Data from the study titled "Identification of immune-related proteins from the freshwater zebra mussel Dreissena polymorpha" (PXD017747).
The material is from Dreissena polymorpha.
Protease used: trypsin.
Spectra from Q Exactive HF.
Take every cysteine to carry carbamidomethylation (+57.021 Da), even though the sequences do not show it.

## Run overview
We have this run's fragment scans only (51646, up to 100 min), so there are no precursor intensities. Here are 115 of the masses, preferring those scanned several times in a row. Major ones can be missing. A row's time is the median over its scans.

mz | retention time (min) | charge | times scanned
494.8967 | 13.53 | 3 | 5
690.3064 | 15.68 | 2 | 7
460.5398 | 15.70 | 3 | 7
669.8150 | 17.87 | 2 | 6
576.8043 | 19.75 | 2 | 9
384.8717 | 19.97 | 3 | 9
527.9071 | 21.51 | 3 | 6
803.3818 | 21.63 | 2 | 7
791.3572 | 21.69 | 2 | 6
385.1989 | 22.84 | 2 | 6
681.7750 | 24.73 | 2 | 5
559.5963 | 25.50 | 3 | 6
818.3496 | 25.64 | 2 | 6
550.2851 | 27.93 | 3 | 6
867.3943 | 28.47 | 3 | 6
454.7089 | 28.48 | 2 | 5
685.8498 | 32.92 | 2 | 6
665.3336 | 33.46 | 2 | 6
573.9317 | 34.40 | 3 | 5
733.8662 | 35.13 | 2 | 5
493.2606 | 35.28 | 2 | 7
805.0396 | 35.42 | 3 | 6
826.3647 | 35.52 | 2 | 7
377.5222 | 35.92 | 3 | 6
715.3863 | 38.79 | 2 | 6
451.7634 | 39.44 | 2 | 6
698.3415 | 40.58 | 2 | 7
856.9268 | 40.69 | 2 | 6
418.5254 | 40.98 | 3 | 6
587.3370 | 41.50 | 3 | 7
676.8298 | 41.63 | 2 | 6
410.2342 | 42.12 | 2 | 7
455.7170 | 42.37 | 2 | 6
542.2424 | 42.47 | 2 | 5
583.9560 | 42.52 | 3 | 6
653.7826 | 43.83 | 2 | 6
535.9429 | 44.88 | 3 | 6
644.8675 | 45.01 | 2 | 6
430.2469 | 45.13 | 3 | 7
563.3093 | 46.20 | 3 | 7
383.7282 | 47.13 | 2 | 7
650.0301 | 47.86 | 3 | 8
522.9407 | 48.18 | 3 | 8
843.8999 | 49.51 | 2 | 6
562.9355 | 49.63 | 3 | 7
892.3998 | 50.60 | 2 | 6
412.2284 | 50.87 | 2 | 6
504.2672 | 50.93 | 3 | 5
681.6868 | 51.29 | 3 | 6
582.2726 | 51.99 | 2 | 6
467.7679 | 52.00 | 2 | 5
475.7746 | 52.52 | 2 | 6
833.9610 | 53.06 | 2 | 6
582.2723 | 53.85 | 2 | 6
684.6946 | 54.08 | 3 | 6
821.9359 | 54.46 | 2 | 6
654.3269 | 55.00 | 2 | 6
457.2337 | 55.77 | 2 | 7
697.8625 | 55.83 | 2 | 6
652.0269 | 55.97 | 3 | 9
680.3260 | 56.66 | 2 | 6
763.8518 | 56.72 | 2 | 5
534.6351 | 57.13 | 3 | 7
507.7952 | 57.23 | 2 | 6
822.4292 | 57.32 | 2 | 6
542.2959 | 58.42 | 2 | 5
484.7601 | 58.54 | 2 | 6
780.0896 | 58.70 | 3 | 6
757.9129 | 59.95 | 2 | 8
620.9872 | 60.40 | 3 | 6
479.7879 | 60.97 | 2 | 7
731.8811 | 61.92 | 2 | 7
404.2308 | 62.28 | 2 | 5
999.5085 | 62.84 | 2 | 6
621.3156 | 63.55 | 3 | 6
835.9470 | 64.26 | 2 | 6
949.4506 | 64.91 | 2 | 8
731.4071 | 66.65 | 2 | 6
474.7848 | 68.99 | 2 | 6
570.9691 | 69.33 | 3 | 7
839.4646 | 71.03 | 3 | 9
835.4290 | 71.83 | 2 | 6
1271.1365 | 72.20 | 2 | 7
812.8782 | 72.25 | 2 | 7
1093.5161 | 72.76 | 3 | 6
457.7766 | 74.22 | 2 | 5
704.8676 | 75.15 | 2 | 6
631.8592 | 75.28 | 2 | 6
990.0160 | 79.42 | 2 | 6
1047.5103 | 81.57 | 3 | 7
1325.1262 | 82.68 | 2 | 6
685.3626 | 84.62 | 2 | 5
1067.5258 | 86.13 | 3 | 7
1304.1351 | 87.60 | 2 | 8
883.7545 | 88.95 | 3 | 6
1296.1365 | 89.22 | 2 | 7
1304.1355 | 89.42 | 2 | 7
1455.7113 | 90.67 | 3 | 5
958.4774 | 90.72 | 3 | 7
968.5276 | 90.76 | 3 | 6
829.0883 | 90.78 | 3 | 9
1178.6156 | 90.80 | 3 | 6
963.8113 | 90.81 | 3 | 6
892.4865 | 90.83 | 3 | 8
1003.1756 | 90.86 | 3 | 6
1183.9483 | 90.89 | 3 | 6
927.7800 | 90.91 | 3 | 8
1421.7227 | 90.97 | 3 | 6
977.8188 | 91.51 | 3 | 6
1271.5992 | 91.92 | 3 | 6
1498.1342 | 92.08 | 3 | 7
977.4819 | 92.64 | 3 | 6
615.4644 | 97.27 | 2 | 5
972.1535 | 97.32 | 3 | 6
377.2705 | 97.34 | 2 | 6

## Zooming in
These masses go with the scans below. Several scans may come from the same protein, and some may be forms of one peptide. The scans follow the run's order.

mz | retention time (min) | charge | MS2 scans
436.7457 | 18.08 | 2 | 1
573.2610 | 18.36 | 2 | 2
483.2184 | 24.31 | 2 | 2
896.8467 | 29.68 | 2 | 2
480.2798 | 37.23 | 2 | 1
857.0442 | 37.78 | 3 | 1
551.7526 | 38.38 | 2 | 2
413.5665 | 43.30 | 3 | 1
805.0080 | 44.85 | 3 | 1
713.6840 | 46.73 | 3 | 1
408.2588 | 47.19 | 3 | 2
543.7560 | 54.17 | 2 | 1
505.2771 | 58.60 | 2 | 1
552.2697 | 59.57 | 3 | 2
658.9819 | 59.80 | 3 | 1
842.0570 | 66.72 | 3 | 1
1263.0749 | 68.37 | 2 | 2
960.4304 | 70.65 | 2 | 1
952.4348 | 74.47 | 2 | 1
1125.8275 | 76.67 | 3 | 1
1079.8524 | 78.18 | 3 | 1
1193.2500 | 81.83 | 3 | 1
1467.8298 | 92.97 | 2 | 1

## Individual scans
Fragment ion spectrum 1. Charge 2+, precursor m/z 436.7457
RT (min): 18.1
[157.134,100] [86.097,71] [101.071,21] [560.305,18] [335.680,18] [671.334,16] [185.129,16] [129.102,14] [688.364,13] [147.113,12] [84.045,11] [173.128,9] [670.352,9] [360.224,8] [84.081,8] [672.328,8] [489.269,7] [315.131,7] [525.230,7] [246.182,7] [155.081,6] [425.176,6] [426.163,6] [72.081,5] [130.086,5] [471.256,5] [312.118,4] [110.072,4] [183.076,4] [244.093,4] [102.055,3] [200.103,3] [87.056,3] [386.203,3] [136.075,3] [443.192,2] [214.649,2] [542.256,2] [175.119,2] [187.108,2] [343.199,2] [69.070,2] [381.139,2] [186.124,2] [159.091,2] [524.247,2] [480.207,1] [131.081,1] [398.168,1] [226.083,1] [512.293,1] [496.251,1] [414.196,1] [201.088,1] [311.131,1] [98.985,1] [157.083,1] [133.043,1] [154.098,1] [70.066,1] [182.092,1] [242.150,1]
Ranked matches:
* AIQAENVK [very high, 99%]
Peak annotations: 157.134 = a(2) | 86.097 = Imm-L/I | 101.071 = Imm-Q | 560.305 = y(5) | 335.680 = y(6)-H2O(2+) | 671.334 = y(6)-NH3 | 185.129 = b(2) | 129.102 = y(1)-H2O | 688.364 = y(6) | 147.113 = y(1) | 84.045 = Imm-E-H2O | 670.352 = y(6)-H2O | 360.224 = y(3) | 84.081 = Imm-K-NH3 | 489.269 = y(4) | 315.131 = internal-AEN | 246.182 = y(2) | 72.081 = Imm-V | 130.086 = y(1)-NH3 | 471.256 = y(4)-H2O | 183.076 = internal-AE-H2O | 244.093 = internal-EN | 102.055 = Imm-E | 200.103 = internal-QA | 87.056 = Imm-N | 443.192 = internal-QAEN | 343.199 = y(3)-NH3 | 226.083 = internal-EN-H2O | 414.196 = internal-AENV | 201.088 = internal-AE | 242.150 = internal-IQ

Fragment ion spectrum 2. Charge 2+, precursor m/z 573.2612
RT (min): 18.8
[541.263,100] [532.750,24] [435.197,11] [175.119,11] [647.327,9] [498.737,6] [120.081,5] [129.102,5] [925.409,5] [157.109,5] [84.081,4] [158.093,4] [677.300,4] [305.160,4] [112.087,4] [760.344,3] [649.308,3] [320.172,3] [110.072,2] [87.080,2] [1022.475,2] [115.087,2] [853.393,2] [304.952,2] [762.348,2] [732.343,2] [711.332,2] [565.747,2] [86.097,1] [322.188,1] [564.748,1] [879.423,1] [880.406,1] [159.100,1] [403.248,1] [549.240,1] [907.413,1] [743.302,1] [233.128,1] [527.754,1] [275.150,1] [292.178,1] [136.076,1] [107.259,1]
Ranked matches:
* RYDGGQM(ox)FR [very high, 99%]
Peak annotations: 541.263 = prec-CH4SO(2+) | 435.197 = b(3) | 175.119 = y(1) | 647.327 = y(6)-CH4SO | 120.081 = Imm-F | 157.109 = y(1)-H2O | 158.093 = y(1)-NH3 | 677.300 = b(6) | 305.160 = y(2)-NH3 | 112.087 = Imm-R-NH3 | 649.308 = a(6) | 320.172 = b(2) | 762.348 = y(7)-CH4SO | 711.332 = y(6) | 322.188 = y(2) | 564.748 = prec-NH3(2+) | 549.240 = b(5) | 292.178 = a(2) | 136.076 = Imm-Y

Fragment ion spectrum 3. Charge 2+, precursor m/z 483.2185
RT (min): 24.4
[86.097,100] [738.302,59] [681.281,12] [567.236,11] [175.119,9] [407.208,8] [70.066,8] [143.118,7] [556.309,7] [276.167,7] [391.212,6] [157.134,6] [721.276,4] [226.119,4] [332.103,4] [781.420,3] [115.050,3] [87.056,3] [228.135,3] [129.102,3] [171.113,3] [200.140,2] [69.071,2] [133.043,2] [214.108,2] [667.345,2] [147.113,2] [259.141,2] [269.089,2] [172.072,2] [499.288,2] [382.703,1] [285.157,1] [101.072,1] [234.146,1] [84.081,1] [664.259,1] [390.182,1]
Ranked matches:
* GGIGNCMTR [very high, 99%]
Peak annotations: 86.097 = Imm-L/I | 738.302 = y(6) | 681.281 = y(5) | 567.236 = y(4) | 175.119 = y(1) | 407.208 = y(3) | 143.118 = internal-GI-CO | 276.167 = y(2) | 721.276 = y(6)-NH3 | 332.103 = internal-GNC | 115.050 = b(2) | 87.056 = a(2) | 228.135 = b(3) | 171.113 = internal-GI | 200.140 = a(3) | 133.043 = Imm-C(cam) | 259.141 = y(2)-NH3 | 172.072 = internal-GN | 285.157 = b(4) | 664.259 = y(5)-NH3 | 390.182 = y(3)-NH3

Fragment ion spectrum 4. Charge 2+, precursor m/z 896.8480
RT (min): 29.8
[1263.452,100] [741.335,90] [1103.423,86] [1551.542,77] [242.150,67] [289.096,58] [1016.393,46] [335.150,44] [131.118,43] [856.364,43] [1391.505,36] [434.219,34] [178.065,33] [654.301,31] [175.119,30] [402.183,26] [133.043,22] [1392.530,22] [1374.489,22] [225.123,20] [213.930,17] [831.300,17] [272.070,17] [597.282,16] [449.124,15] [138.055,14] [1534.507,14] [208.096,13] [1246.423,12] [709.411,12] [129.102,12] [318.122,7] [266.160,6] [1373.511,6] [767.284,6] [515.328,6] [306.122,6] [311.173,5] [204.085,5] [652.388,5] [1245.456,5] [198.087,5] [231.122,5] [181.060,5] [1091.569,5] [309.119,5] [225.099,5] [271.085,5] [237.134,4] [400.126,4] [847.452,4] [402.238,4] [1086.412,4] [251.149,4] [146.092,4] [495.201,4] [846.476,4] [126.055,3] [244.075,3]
Ranked matches:
* LQCQCSCDSGYVCR [very high, 99%]
Peak annotations: 1263.452 = y(10) | 741.335 = y(6) | 1103.423 = y(9) | 1551.542 = y(12) | 242.150 = b(2) | 289.096 = internal-QC | 1016.393 = y(8) | 335.150 = y(2) | 856.364 = y(7) | 1391.505 = y(11) | 434.219 = y(3) | 654.301 = y(5) | 175.119 = y(1) | 402.183 = b(3) | 133.043 = Imm-C(cam) | 1374.489 = y(11)-NH3 | 225.123 = b(2)-NH3 | 831.300 = y(13)-H2O(2+) | 597.282 = y(4) | 449.124 = internal-CQC | 1534.507 = y(12)-NH3 | 1246.423 = y(10)-NH3 | 318.122 = y(2)-NH3 | 1373.511 = y(11)-H2O

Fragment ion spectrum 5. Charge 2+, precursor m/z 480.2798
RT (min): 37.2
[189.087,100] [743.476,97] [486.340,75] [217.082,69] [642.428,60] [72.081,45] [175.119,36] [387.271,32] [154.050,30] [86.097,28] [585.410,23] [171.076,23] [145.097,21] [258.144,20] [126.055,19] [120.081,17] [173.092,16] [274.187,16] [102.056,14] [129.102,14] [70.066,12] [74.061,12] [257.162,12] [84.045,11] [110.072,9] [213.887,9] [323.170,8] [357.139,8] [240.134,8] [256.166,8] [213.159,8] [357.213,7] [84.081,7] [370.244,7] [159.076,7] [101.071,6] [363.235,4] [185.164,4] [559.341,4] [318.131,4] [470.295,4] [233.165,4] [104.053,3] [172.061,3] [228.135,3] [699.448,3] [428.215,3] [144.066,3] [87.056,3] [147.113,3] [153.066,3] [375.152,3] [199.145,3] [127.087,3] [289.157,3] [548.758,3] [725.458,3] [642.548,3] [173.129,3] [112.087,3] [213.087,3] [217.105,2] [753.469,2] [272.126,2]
Ranked matches:
* SETGVVIVR [very high, 99%]
Peak annotations: 189.087 = a(2) | 743.476 = y(7) | 486.340 = y(4) | 217.082 = b(2) | 642.428 = y(6) | 72.081 = Imm-V | 175.119 = y(1) | 387.271 = y(3) | 86.097 = Imm-L/I | 585.410 = y(5) | 258.144 = internal-TGV | 274.187 = y(2) | 102.056 = Imm-E | 74.061 = Imm-T | 257.162 = y(2)-NH3 | 84.045 = Imm-E-H2O | 357.139 = b(4)-H2O | 240.134 = internal-TGV-H2O | 256.166 = internal-GVV | 213.159 = internal-VI | 357.213 = internal-TGVV | 370.244 = y(3)-NH3 | 159.076 = internal-TG | 363.235 = y(7)-H2O(2+) | 185.164 = internal-VI-CO | 318.131 = b(3) | 375.152 = b(4) | 199.145 = internal-VV | 112.087 = Imm-R-NH3

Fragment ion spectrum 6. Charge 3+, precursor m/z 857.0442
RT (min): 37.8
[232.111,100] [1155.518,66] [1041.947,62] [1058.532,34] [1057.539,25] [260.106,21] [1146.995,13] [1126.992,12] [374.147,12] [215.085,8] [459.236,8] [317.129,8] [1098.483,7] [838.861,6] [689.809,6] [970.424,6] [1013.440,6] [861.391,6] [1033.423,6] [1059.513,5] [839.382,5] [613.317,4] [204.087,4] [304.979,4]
Ranked matches:
* CVGGIGSGCLTESCNQCVANNRR [high, 90%]
Peak annotations: 232.111 = a(2) | 1155.518 = y(21)(2+) | 1041.947 = y(18)(2+) | 260.106 = b(2) | 1146.995 = y(21)-NH3(2+) | 1126.992 = y(20)(2+) | 374.147 = b(4) | 317.129 = b(3) | 1098.483 = y(19)(2+) | 689.809 = y(11)(2+) | 1013.440 = y(17)(2+) | 861.391 = y(14)(2+) | 1033.423 = y(18)-NH3(2+) | 613.317 = y(5)-NH3

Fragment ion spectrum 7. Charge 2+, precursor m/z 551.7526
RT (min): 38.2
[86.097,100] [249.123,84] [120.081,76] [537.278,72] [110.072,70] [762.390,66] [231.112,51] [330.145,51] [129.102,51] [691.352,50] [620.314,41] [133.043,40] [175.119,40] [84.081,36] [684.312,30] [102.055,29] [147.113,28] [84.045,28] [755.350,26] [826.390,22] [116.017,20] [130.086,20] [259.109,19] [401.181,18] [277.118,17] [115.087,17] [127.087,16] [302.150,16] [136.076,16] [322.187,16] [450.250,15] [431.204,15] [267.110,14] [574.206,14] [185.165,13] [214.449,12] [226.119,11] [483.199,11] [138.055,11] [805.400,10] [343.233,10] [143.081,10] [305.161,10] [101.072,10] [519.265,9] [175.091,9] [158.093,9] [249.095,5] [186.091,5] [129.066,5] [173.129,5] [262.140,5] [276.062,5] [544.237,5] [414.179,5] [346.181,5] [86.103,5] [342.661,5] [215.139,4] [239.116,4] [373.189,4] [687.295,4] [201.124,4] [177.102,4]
Ranked matches:
* EFAAM(ox)SQFR [very high, 99%]
Peak annotations: 249.123 = a(2) | 120.081 = Imm-F | 537.278 = y(4) | 762.390 = y(7)-CH4SO | 330.145 = b(3)-H2O | 691.352 = y(6)-CH4SO | 620.314 = y(5)-CH4SO | 175.119 = y(1) | 684.312 = y(5) | 102.055 = a(1) | 84.045 = Imm-E-H2O | 755.350 = y(6) | 826.390 = y(7) | 259.109 = b(2)-H2O | 401.181 = b(4)-H2O | 277.118 = b(2) | 322.187 = y(2) | 450.250 = y(3) | 305.161 = y(2)-NH3 | 101.072 = Imm-Q | 519.265 = y(4)-H2O | 158.093 = y(1)-NH3 | 342.661 = y(5)(2+)

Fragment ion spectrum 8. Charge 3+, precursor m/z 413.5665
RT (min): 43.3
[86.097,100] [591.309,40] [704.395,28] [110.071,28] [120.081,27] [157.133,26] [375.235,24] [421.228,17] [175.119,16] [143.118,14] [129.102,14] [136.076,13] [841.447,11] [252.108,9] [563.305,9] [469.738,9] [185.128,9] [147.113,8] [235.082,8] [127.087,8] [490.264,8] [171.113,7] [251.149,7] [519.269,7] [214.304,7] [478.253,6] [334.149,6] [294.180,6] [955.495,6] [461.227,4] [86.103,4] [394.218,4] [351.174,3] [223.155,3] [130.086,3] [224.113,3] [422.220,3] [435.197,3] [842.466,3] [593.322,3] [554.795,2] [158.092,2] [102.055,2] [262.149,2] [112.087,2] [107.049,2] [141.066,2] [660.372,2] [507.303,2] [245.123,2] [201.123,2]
Ranked matches:
* LAVNHLTDLSR [very high, 99%]
Peak annotations: 86.097 = Imm-L/I | 591.309 = y(5) | 704.395 = y(6) | 110.071 = Imm-H | 157.133 = a(2) | 375.235 = y(3) | 421.228 = y(7)(2+) | 175.119 = y(1) | 143.118 = internal-AV-CO | 841.447 = y(7) | 252.108 = internal-NH | 563.305 = y(10)(2+) | 469.738 = y(8)-NH3(2+) | 185.128 = b(2) | 490.264 = y(4) | 171.113 = internal-AV | 251.149 = internal-HL | 519.269 = y(9)-NH3(2+) | 478.253 = y(8)(2+) | 955.495 = y(8) | 223.155 = internal-HL-CO | 224.113 = internal-NH-CO | 554.795 = y(10)-NH3(2+) | 158.092 = y(1)-NH3 | 262.149 = y(2) | 112.087 = Imm-R-NH3 | 245.123 = y(2)-NH3 | 201.123 = internal-LS

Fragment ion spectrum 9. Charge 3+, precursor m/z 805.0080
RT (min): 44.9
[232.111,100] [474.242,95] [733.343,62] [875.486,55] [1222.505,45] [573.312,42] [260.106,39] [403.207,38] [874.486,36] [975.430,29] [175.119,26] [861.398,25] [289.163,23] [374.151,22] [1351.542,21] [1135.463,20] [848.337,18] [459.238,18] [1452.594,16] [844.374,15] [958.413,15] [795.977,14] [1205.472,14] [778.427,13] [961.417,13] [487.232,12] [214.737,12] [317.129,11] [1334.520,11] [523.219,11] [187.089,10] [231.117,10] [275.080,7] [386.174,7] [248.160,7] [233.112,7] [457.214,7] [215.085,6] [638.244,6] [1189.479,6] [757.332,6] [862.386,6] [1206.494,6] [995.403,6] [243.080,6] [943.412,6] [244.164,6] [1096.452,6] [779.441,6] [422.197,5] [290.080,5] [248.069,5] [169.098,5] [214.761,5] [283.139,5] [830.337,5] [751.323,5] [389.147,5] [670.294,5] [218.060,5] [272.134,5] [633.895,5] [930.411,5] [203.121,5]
Relative to scan 6, this peptide measures about 156.11 Da lighter. The peaks in common include that scan's b(2), b(3) and b(4).
Ranked matches:
* CVGGIGSGCLTESCNQCVANNR [very high, 99%]
Peak annotations: 232.111 = a(2) | 474.242 = y(4) | 733.343 = y(6) | 1222.505 = y(10) | 573.312 = y(5) | 260.106 = b(2) | 403.207 = y(3) | 975.430 = y(8) | 175.119 = y(1) | 861.398 = y(7) | 289.163 = y(2) | 374.151 = b(4) | 1351.542 = y(11) | 1135.463 = y(9) | 848.337 = b(9) | 459.238 = a(5) | 1452.594 = y(12) | 844.374 = y(7)-NH3 | 958.413 = y(8)-NH3 | 1205.472 = y(10)-NH3 | 961.417 = b(10) | 487.232 = b(5) | 317.129 = b(3) | 1334.520 = y(11)-NH3 | 275.080 = internal-CN | 386.174 = y(3)-NH3 | 457.214 = y(4)-NH3 | 943.412 = b(10)-H2O | 248.069 = internal-SC | 830.337 = b(9)-H2O | 670.294 = b(8)-H2O | 218.060 = internal-GC | 272.134 = y(2)-NH3
Likely also present: VCNGVRDCLDETDELDCDTK, 3+, precursor 805.34. Ions: 248.160 = y(2) | 523.219 = y(4) | 638.244 = y(5) | 995.403 = y(8) | 1096.452 = y(9)

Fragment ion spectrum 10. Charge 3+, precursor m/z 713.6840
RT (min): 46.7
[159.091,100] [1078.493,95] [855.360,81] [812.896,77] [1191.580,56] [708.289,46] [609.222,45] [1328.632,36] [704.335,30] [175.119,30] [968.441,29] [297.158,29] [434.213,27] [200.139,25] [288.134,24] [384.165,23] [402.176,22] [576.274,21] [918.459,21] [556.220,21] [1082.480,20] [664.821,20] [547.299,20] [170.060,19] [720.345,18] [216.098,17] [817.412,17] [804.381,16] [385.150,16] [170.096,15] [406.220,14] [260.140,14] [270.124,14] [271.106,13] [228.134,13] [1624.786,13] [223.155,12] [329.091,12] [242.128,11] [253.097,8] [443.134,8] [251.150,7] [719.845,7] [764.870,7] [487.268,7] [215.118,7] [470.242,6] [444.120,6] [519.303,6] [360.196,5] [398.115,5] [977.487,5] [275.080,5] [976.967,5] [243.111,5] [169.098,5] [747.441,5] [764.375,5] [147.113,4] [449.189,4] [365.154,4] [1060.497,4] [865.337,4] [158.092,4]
Ranked matches:
* WTNIPAQHICTIQSENAR [very high, 99%]
Peak annotations: 159.091 = Imm-W | 1078.493 = y(9) | 812.896 = y(14)(2+) | 1191.580 = y(10) | 1328.632 = y(11) | 704.335 = y(6) | 175.119 = y(1) | 297.158 = internal-PAQ | 434.213 = internal-PAQH | 200.139 = internal-NI-CO | 288.134 = b(2) | 384.165 = b(3)-H2O | 402.176 = b(3) | 576.274 = y(5) | 918.459 = y(8) | 664.821 = y(11)(2+) | 547.299 = internal-PAQHI | 720.345 = y(12)-NH3(2+) | 216.098 = internal-TN | 817.412 = y(7) | 804.381 = y(14)-NH3(2+) | 385.150 = b(3)-NH3 | 260.140 = a(2) | 270.124 = b(2)-H2O | 228.134 = internal-NI | 1624.786 = y(14) | 223.155 = internal-HI-CO | 251.150 = internal-HI | 719.845 = y(12)-H2O(2+) | 764.870 = y(13)(2+) isotope | 360.196 = y(3) | 976.967 = y(17)(2+) | 169.098 = internal-PA | 764.375 = y(13)(2+) | 1060.497 = y(9)-H2O | 158.092 = y(1)-NH3

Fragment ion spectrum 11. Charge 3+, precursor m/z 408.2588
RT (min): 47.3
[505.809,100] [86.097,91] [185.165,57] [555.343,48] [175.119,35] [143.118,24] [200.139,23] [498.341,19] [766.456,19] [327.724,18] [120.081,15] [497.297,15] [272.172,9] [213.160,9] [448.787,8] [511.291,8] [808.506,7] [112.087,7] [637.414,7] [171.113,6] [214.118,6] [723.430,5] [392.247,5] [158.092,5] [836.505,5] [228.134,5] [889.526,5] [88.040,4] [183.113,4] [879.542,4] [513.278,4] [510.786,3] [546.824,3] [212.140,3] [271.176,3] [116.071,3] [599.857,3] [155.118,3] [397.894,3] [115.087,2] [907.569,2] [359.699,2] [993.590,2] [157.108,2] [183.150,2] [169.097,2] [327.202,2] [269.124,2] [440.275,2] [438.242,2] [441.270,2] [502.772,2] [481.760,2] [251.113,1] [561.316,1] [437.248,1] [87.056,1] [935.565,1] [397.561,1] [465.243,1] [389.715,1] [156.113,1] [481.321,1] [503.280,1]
Ranked matches:
* LVNIERPILR [very high, 99%]
Peak annotations: 505.809 = y(8)(2+) | 86.097 = Imm-L/I | 185.165 = a(2) | 555.343 = y(9)(2+) | 175.119 = y(1) | 200.139 = internal-NI-CO | 498.341 = y(4) | 766.456 = y(6)-NH3 | 327.724 = y(5)(2+) | 497.297 = y(8)-NH3(2+) | 213.160 = b(2) | 448.787 = y(7)(2+) | 112.087 = Imm-R-NH3 | 637.414 = y(5)-NH3 | 214.118 = internal-VN | 392.247 = y(6)(2+) | 158.092 = y(1)-NH3 | 228.134 = internal-NI | 879.542 = y(7)-NH3 | 513.278 = internal-NIER | 546.824 = y(9)-NH3(2+) | 271.176 = y(2)-NH3 | 907.569 = a(8) | 993.590 = y(8)-NH3 | 157.108 = y(1)-H2O | 327.202 = b(3) | 440.275 = y(7)-NH3(2+) | 87.056 = Imm-N | 935.565 = b(8)

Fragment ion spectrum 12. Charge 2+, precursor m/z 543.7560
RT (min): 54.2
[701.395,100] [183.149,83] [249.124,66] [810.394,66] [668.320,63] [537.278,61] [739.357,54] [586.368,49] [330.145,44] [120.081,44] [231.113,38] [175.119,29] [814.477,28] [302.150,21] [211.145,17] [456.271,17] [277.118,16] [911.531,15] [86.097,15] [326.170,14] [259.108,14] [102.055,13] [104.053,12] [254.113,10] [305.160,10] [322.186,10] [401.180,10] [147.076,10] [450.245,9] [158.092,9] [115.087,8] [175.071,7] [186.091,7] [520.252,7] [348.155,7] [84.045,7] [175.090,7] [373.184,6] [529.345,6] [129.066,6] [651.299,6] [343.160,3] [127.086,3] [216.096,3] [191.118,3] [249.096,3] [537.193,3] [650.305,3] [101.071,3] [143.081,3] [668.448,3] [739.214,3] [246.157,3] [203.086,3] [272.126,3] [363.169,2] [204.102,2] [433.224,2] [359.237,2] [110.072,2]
Against scan 7, the neutral mass is about 15.99 Da lighter. Recurring here: scan 7's b(2), y(1), y(2), y(3) and y(4). Moved by the same mass: scan 7's y(5) to 668.320, y(6) to 739.357, y(7) to 810.394.
Ranked matches:
* EFAAMSQFR [very high, 99%]
Peak annotations: 249.124 = a(2) | 810.394 = y(7) | 668.320 = y(5) | 537.278 = y(4) | 739.357 = y(6) | 330.145 = b(3)-H2O | 120.081 = Imm-F | 175.119 = y(1) | 277.118 = b(2) | 259.108 = b(2)-H2O | 102.055 = a(1) | 104.053 = Imm-M | 305.160 = y(2)-NH3 | 322.186 = y(2) | 401.180 = b(4)-H2O | 450.245 = y(3) | 158.092 = y(1)-NH3 | 115.087 = internal-AA-CO | 520.252 = y(4)-NH3 | 348.155 = b(3) | 84.045 = Imm-E-H2O | 175.090 = internal-AM-CO | 216.096 = internal-SQ | 650.305 = y(5)-H2O | 101.071 = Imm-Q | 143.081 = internal-AA | 203.086 = internal-AM | 363.169 = internal-SQF | 433.224 = y(3)-NH3

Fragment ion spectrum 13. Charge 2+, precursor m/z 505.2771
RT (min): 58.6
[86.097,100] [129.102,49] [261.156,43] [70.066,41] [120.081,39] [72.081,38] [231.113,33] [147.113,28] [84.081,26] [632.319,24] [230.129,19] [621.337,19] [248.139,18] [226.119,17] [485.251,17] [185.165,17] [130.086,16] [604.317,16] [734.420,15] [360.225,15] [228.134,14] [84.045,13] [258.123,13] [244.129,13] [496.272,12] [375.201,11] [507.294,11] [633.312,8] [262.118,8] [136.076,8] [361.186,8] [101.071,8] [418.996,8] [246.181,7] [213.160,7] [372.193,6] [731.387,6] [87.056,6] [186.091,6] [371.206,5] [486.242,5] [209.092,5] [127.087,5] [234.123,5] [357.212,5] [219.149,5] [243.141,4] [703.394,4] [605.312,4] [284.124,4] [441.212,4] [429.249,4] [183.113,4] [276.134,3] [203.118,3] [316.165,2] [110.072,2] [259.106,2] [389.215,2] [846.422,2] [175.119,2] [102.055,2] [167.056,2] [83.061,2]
Ranked matches:
* QFLNFVNK [very high, 99%]
Peak annotations: 86.097 = Imm-L/I | 129.102 = y(1)-H2O | 261.156 = y(2) | 120.081 = Imm-F | 72.081 = Imm-V | 147.113 = y(1) | 84.081 = Imm-K-NH3 | 632.319 = b(5)-H2O | 621.337 = y(5) | 248.139 = a(2) | 485.251 = b(4)-H2O | 130.086 = y(1)-NH3 | 734.420 = y(6) | 360.225 = y(3) | 228.134 = internal-LN | 84.045 = Imm-Q-NH3 | 258.123 = b(2)-H2O | 244.129 = y(2)-NH3 | 496.272 = prec-H2O(2+) | 375.201 = internal-FLN | 507.294 = y(4) | 262.118 = internal-NF | 361.186 = internal-NFV | 101.071 = a(1) | 372.193 = b(3)-NH3 | 731.387 = b(6)-H2O | 87.056 = Imm-N | 371.206 = b(3)-H2O | 234.123 = internal-NF-CO | 276.134 = b(2) | 259.106 = b(2)-NH3 | 389.215 = b(3) | 846.422 = b(7)-NH3

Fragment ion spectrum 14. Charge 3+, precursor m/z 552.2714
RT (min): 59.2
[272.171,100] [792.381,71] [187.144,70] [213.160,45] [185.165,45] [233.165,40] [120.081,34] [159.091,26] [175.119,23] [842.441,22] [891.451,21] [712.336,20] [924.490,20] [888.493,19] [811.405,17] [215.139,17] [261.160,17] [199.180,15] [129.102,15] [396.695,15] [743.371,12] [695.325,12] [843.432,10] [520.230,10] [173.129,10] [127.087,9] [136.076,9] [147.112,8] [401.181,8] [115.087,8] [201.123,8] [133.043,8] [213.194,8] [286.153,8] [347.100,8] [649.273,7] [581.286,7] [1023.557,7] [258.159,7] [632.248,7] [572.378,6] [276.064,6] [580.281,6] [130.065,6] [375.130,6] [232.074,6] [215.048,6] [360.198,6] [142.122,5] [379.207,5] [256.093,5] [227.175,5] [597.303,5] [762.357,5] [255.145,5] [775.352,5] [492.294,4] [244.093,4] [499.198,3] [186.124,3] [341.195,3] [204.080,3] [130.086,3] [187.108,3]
Ranked matches:
* ACDVWVLVDQQGHK [very high, 99%]
Peak annotations: 792.381 = y(13)(2+) | 159.091 = Imm-W | 712.336 = y(6) | 924.490 = y(8) | 811.405 = y(7) | 129.102 = y(1)-H2O | 147.112 = y(1) | 401.181 = internal-DVW | 133.043 = Imm-C(cam) | 347.100 = b(3) | 1023.557 = y(9) | 632.248 = b(5) | 580.281 = y(5)-NH3 | 375.130 = internal-CDV | 232.074 = b(2) | 597.303 = y(5) | 341.195 = y(3) | 204.080 = a(2) | 130.086 = y(1)-NH3

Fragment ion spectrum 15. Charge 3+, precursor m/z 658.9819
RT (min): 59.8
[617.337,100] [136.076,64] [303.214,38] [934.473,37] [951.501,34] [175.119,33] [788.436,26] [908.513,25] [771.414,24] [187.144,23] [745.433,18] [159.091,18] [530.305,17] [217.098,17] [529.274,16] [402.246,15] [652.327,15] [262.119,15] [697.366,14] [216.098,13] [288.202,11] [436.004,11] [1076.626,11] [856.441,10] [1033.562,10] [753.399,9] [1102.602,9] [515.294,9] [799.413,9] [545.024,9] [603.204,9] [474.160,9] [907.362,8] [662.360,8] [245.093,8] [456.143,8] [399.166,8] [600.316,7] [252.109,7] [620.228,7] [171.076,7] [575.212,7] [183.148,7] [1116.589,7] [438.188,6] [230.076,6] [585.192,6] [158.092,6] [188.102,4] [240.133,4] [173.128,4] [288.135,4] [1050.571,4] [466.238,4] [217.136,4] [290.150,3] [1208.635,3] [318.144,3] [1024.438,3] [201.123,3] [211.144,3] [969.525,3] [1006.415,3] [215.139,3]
Ranked matches:
* FNGGDEFGTVYK(carb)SQNLR [high, 90%]
Peak annotations: 617.337 = y(5) | 136.076 = Imm-Y | 934.473 = y(7)-NH3 | 951.501 = y(7) | 175.119 = y(1) | 788.436 = y(6) | 771.414 = y(6)-NH3 | 530.305 = y(4) | 402.246 = y(3) | 262.119 = b(2) | 216.098 = internal-SQ | 288.202 = y(2) | 603.204 = b(6)-NH3 | 474.160 = b(5)-NH3 | 907.362 = b(9)-H2O | 245.093 = b(2)-NH3 | 600.316 = y(5)-NH3 | 620.228 = b(6) | 230.076 = internal-GGD | 158.092 = y(1)-NH3 | 188.102 = internal-SQ-CO | 173.128 = internal-TV-CO | 1050.571 = y(8) | 1208.635 = y(10) | 1024.438 = b(10) | 201.123 = internal-TV

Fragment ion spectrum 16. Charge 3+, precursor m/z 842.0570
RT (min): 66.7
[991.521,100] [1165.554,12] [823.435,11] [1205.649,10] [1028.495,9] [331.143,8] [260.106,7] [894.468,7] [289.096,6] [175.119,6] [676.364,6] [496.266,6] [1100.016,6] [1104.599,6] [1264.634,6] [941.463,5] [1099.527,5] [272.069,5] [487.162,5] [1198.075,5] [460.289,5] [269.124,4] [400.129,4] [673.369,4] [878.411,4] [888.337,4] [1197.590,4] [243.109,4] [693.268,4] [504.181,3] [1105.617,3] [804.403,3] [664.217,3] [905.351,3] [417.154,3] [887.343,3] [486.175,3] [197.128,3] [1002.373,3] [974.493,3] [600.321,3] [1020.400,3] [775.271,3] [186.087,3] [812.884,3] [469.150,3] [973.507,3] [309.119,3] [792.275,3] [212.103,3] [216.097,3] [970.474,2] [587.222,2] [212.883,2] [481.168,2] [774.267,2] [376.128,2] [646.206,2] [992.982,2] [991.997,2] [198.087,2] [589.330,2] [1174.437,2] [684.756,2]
Ranked matches:
* QCQSCQLDNGQTIPAFSEATLR [very high, 99%]
Peak annotations: 991.521 = y(9) | 823.435 = y(7) | 1205.649 = y(11) | 894.468 = y(8) | 289.096 = b(2) | 175.119 = y(1) | 676.364 = y(6) | 496.266 = y(9)(2+) | 1104.599 = y(10) | 272.069 = b(2)-NH3 | 487.162 = b(4)-NH3 | 460.289 = y(4) | 400.129 = b(3)-NH3 | 888.337 = b(7)-NH3 | 504.181 = b(4) | 664.217 = b(5) | 905.351 = b(7) | 417.154 = b(3) | 887.343 = b(7)-H2O | 486.175 = b(4)-H2O | 1002.373 = b(8)-H2O | 974.493 = y(9)-NH3 | 1020.400 = b(8) | 186.087 = internal-GQ | 973.507 = y(9)-H2O | 792.275 = b(6) | 216.097 = internal-QS | 774.267 = b(6)-H2O | 376.128 = internal-CQS | 646.206 = b(5)-H2O | 198.087 = internal-QS-H2O | 589.330 = y(5) | 1174.437 = b(10)-NH3

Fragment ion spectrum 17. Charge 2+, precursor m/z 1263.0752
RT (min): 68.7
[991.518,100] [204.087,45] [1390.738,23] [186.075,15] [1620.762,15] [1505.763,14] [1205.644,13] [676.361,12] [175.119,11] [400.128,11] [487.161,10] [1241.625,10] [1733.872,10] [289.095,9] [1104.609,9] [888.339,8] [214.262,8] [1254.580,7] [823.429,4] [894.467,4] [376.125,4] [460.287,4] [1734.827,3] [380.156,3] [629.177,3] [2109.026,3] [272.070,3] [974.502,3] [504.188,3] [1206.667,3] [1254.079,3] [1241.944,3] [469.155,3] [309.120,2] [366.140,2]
Against scan 16, this peptide measures about 0.99 Da heavier. Shared peaks include that scan's y(1), y(4), y(6), y(7), y(8), y(9), y(10) and y(11).
Ranked matches:
* QCQSCQLDN(deam)GQTIPAFSEATLR [very high, 99%]
Peak annotations: 991.518 = y(9) | 1390.738 = y(13) | 1620.762 = y(15) | 1505.763 = y(14) | 1205.644 = y(11) | 676.361 = y(6) | 175.119 = y(1) | 400.128 = b(3)-NH3 | 487.161 = b(4)-NH3 | 1733.872 = y(16) | 289.095 = b(2) | 1104.609 = y(10) | 888.339 = b(7)-NH3 | 1254.580 = prec-NH3(2+) | 823.429 = y(7) | 894.467 = y(8) | 376.125 = internal-CQS | 460.287 = y(4) | 272.070 = b(2)-NH3 | 974.502 = y(9)-NH3 | 504.188 = b(4) | 1254.079 = prec-H2O(2+)

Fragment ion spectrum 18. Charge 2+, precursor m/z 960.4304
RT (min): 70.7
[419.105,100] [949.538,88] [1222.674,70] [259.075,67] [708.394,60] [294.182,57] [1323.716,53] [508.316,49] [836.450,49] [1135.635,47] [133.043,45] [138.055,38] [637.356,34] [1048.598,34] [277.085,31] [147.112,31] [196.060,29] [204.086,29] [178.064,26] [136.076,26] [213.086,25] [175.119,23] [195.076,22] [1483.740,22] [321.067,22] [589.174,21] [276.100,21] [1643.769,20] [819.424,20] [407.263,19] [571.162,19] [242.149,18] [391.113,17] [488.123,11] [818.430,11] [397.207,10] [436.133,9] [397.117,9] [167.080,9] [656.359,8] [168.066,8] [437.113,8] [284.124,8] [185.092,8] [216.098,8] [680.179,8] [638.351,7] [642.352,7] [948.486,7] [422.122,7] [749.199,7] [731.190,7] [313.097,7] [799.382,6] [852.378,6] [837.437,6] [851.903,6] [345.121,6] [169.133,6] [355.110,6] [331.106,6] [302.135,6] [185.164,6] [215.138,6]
Ranked matches:
* EM(ox)CCTSSVLQAETLFK [very high, 99%]
Peak annotations: 419.105 = b(3)-H2O | 949.538 = y(8) | 1222.674 = y(11) | 259.075 = b(2)-H2O | 708.394 = y(6) | 294.182 = y(2) | 1323.716 = y(12) | 508.316 = y(4) | 836.450 = y(7) | 1135.635 = y(10) | 133.043 = Imm-C(cam) | 637.356 = y(5) | 1048.598 = y(9) | 277.085 = b(2) | 147.112 = y(1) | 213.086 = b(2)-CH4SO | 1483.740 = y(13) | 321.067 = internal-CC | 1643.769 = y(14) | 819.424 = y(7)-NH3 | 407.263 = y(3) | 242.149 = internal-LQ | 818.430 = y(7)-H2O | 437.113 = b(3) | 284.124 = internal-AET-H2O | 680.179 = b(5)-H2O | 302.135 = internal-AET | 215.138 = internal-TL

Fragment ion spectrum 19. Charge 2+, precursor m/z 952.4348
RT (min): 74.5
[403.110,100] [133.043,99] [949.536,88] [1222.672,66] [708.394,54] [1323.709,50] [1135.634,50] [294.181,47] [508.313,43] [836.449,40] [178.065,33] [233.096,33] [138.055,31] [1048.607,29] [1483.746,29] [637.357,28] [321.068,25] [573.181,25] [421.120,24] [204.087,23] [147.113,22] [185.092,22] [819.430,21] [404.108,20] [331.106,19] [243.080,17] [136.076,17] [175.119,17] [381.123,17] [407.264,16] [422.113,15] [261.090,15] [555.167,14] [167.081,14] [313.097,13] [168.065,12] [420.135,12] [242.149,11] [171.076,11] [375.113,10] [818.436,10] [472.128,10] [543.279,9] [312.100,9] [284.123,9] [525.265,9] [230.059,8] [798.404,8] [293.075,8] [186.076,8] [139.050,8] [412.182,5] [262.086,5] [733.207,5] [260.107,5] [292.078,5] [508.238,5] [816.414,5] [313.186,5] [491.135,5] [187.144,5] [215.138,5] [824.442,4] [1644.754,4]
Compared with scan 18, this peptide measures about 15.99 Da lighter. The peaks in common include scan 18's y(6), y(7), y(8), y(9), y(10), y(11), y(12) and y(13). Moved by the same mass: that scan's b(2) to 261.090, b(3) to 421.120.
Ranked matches:
* EMCCTSSVLQAETLFK [very high, 99%]
Peak annotations: 403.110 = b(3)-H2O | 133.043 = Imm-C(cam) | 949.536 = y(8) | 1222.672 = y(11) | 708.394 = y(6) | 1323.709 = y(12) | 1135.634 = y(10) | 294.181 = y(2) | 508.313 = y(4) | 836.449 = y(7) | 233.096 = a(2) | 1048.607 = y(9) | 1483.746 = y(13) | 637.357 = y(5) | 321.068 = internal-CC | 421.120 = b(3) | 147.113 = y(1) | 819.430 = y(7)-NH3 | 404.108 = internal-CCT-H2O | 243.080 = b(2)-H2O | 407.264 = y(3) | 422.113 = internal-CCT | 261.090 = b(2) | 242.149 = internal-LQ | 818.436 = y(7)-H2O | 293.075 = internal-CC-CO | 262.086 = internal-CT | 292.078 = internal-MC | 313.186 = internal-LQA | 187.144 = internal-TL-CO | 215.138 = internal-TL

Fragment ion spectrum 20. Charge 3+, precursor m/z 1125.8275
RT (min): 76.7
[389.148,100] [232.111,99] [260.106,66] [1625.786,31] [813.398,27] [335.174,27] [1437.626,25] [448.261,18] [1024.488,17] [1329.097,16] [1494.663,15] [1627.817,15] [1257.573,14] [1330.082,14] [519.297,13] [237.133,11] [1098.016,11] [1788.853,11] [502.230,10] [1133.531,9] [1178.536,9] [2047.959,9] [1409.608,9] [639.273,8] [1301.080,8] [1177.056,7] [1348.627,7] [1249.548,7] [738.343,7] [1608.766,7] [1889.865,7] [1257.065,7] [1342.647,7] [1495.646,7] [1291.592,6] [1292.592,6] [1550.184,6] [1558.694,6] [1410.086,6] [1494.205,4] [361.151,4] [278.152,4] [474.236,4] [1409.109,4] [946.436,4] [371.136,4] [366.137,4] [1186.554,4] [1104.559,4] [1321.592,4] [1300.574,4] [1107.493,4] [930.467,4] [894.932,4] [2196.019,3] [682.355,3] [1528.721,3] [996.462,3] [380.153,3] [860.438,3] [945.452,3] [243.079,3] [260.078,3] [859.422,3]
Ranked matches: unassigned

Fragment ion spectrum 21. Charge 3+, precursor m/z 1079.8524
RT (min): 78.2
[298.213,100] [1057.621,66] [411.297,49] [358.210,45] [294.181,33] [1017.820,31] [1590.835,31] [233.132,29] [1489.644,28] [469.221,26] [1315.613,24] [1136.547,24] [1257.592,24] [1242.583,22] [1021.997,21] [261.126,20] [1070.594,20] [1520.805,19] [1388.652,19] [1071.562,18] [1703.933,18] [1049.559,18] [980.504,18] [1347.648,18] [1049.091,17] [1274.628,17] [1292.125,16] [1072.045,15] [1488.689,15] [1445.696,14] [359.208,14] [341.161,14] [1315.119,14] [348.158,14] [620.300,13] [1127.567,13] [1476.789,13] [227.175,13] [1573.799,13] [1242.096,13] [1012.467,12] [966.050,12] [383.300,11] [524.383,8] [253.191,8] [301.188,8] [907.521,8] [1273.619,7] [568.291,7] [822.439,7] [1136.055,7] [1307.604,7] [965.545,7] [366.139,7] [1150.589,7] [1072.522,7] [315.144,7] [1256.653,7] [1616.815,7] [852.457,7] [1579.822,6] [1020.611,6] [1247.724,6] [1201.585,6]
Ranked matches:
* M(ox)ISLFDNEEVGSESAQGAASSFQEYVLRR via the M+1 peak [high, 90%]
Peak annotations: 233.132 = a(2) | 1315.613 = y(24)(2+) isotope | 1136.547 = y(21)(2+) isotope | 1257.592 = y(23)(2+) | 1021.997 = y(19)(2+) | 261.126 = b(2) | 1388.652 = y(25)(2+) | 1488.689 = y(27)(2+) | 1315.119 = y(24)(2+) | 348.158 = b(3) | 1136.055 = y(21)(2+)

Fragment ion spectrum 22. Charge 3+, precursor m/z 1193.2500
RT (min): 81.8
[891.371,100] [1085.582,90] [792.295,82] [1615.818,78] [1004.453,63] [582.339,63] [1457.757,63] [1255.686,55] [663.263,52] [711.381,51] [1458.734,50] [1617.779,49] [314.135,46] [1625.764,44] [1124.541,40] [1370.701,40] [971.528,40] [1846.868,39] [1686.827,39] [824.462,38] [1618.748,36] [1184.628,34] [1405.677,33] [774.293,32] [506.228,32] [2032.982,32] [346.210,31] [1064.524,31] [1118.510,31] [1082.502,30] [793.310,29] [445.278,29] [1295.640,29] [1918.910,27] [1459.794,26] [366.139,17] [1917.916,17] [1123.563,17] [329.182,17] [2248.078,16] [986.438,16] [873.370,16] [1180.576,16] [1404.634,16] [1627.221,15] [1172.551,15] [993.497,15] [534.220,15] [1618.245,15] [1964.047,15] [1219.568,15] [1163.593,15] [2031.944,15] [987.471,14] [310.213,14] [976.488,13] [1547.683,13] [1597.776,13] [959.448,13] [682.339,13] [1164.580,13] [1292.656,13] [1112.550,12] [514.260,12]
Ranked matches:
* VLIPDTGYEEVLNTNACAGTSDAVNFLEHVQAK via the M+2 peak [very high, 98%]
Peak annotations: 1085.582 = y(9) | 1615.818 = y(15) | 582.339 = y(5) | 1457.757 = y(13) | 1255.686 = y(11) | 663.263 = internal-PDTGYE | 711.381 = y(6) | 314.135 = internal-PDT | 1625.764 = y(30)(2+) | 1370.701 = y(12) | 971.528 = y(8) | 1846.868 = y(17) | 1686.827 = y(16) | 824.462 = y(7) | 1184.628 = y(10) | 346.210 = y(3) | 445.278 = y(4) | 1918.910 = y(18) isotope | 1917.916 = y(18) | 329.182 = y(3)-NH3 | 1180.576 = y(22)(2+) | 534.220 = internal-PDTGY | 2031.944 = y(19) | 1597.776 = y(15)-H2O | 959.448 = y(18)(2+)

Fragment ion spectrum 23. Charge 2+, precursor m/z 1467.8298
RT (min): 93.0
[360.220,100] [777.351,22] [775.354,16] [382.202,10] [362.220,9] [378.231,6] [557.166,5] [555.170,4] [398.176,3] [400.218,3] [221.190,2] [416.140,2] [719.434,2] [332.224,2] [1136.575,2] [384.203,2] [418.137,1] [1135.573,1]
Ranked matches: unassigned

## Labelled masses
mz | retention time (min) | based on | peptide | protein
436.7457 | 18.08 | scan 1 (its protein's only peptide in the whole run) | AIQAENVK | Uncharacterized protein (A0A9D4GIL1) (rests on one peptide)
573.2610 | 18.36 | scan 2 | RYDGGQM(ox)FR | Uncharacterized protein (A0A9D4RH80)
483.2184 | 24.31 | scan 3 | GGIGNCMTR | Uncharacterized protein (A0A9D4RH80)
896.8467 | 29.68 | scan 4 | LQCQCSCDSGYVCR | Uncharacterized protein (A0A9D4RH80)
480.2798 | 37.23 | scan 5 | SETGVVIVR | Uncharacterized protein (A0A9D4RH80)
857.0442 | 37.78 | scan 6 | CVGGIGSGCLTESCNQCVANNRR | Uncharacterized protein (A0A9D4RH80)
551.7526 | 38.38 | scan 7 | EFAAM(ox)SQFR | Uncharacterized protein (A0A9D4RH80)
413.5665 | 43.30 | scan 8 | LAVNHLTDLSR | Counting factor associated protein D (A0A9D4JHU1)
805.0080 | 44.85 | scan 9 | CVGGIGSGCLTESCNQCVANNR | Uncharacterized protein (A0A9D4RH80)
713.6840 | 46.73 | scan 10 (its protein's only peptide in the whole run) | WTNIPAQHICTIQSENAR | P/Homo B domain-containing protein (A0A9D4KDZ7) (rests on one peptide)
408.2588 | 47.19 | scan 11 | LVNIERPILR | Aspartyl aminopeptidase (A0A9D3YJQ0)
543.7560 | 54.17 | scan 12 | EFAAMSQFR | Uncharacterized protein (A0A9D4RH80)
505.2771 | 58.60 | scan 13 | QFLNFVNK | Aspartyl aminopeptidase (A0A9D3YJQ0)
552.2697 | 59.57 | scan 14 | ACDVWVLVDQQGHK | Counting factor associated protein D (A0A9D4JHU1)
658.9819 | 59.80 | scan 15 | FNGGDEFGTVYK(carb)SQNLR | Uncharacterized protein (A0A9D4RH80)
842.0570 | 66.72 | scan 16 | QCQSCQLDNGQTIPAFSEATLR | Uncharacterized protein (A0A9D4RH80)
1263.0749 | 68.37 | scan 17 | QCQSCQLDN(deam)GQTIPAFSEATLR | Uncharacterized protein (A0A9D4RH80)
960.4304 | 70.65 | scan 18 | EM(ox)CCTSSVLQAETLFK | Aspartyl aminopeptidase (A0A9D3YJQ0)
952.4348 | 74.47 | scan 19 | EMCCTSSVLQAETLFK | Aspartyl aminopeptidase (A0A9D3YJQ0)
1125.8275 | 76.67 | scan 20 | unknown | -
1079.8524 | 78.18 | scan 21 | M(ox)ISLFDNEEVGSESAQGAASSFQEYVLRR via the M+1 peak | Aspartyl aminopeptidase (A0A9D3YJQ0)
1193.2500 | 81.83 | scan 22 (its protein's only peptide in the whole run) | VLIPDTGYEEVLNTNACAGTSDAVNFLEHVQAK via the M+2 peak | P/Homo B domain-containing protein (A0A9D4KDZ7) (rests on one peptide)
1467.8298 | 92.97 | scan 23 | unknown | -

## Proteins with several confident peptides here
- Scans 2, 3, 4, 5, 6, 7, 9, 12, 15, 16 and 17: 9 peptides of Uncharacterized protein (DPMN_031324, A0A9D4RH80). These scans cover residues 159-175, 350-363, 395-403, 483-522 and 614-644 of its 3067 residues.
- Scans 8 and 14: 2 peptides of Counting factor associated protein D (DPMN_137614, A0A9D4JHU1). These scans cover residues 145-158 and 293-303 of its 553 residues.
- Scans 10 and 22: 2 peptides of P/Homo B domain-containing protein (DPMN_111479, A0A9D4KDZ7). These scans cover residues 41-58 and 64-96 of its 250 residues.
- Scans 11, 13, 18, 19 and 21: 4 peptides of Aspartyl aminopeptidase (DPMN_074403, A0A9D3YJQ0). These scans cover residues 13-20, 145-154, 291-319 and 440-455 of its 470 residues.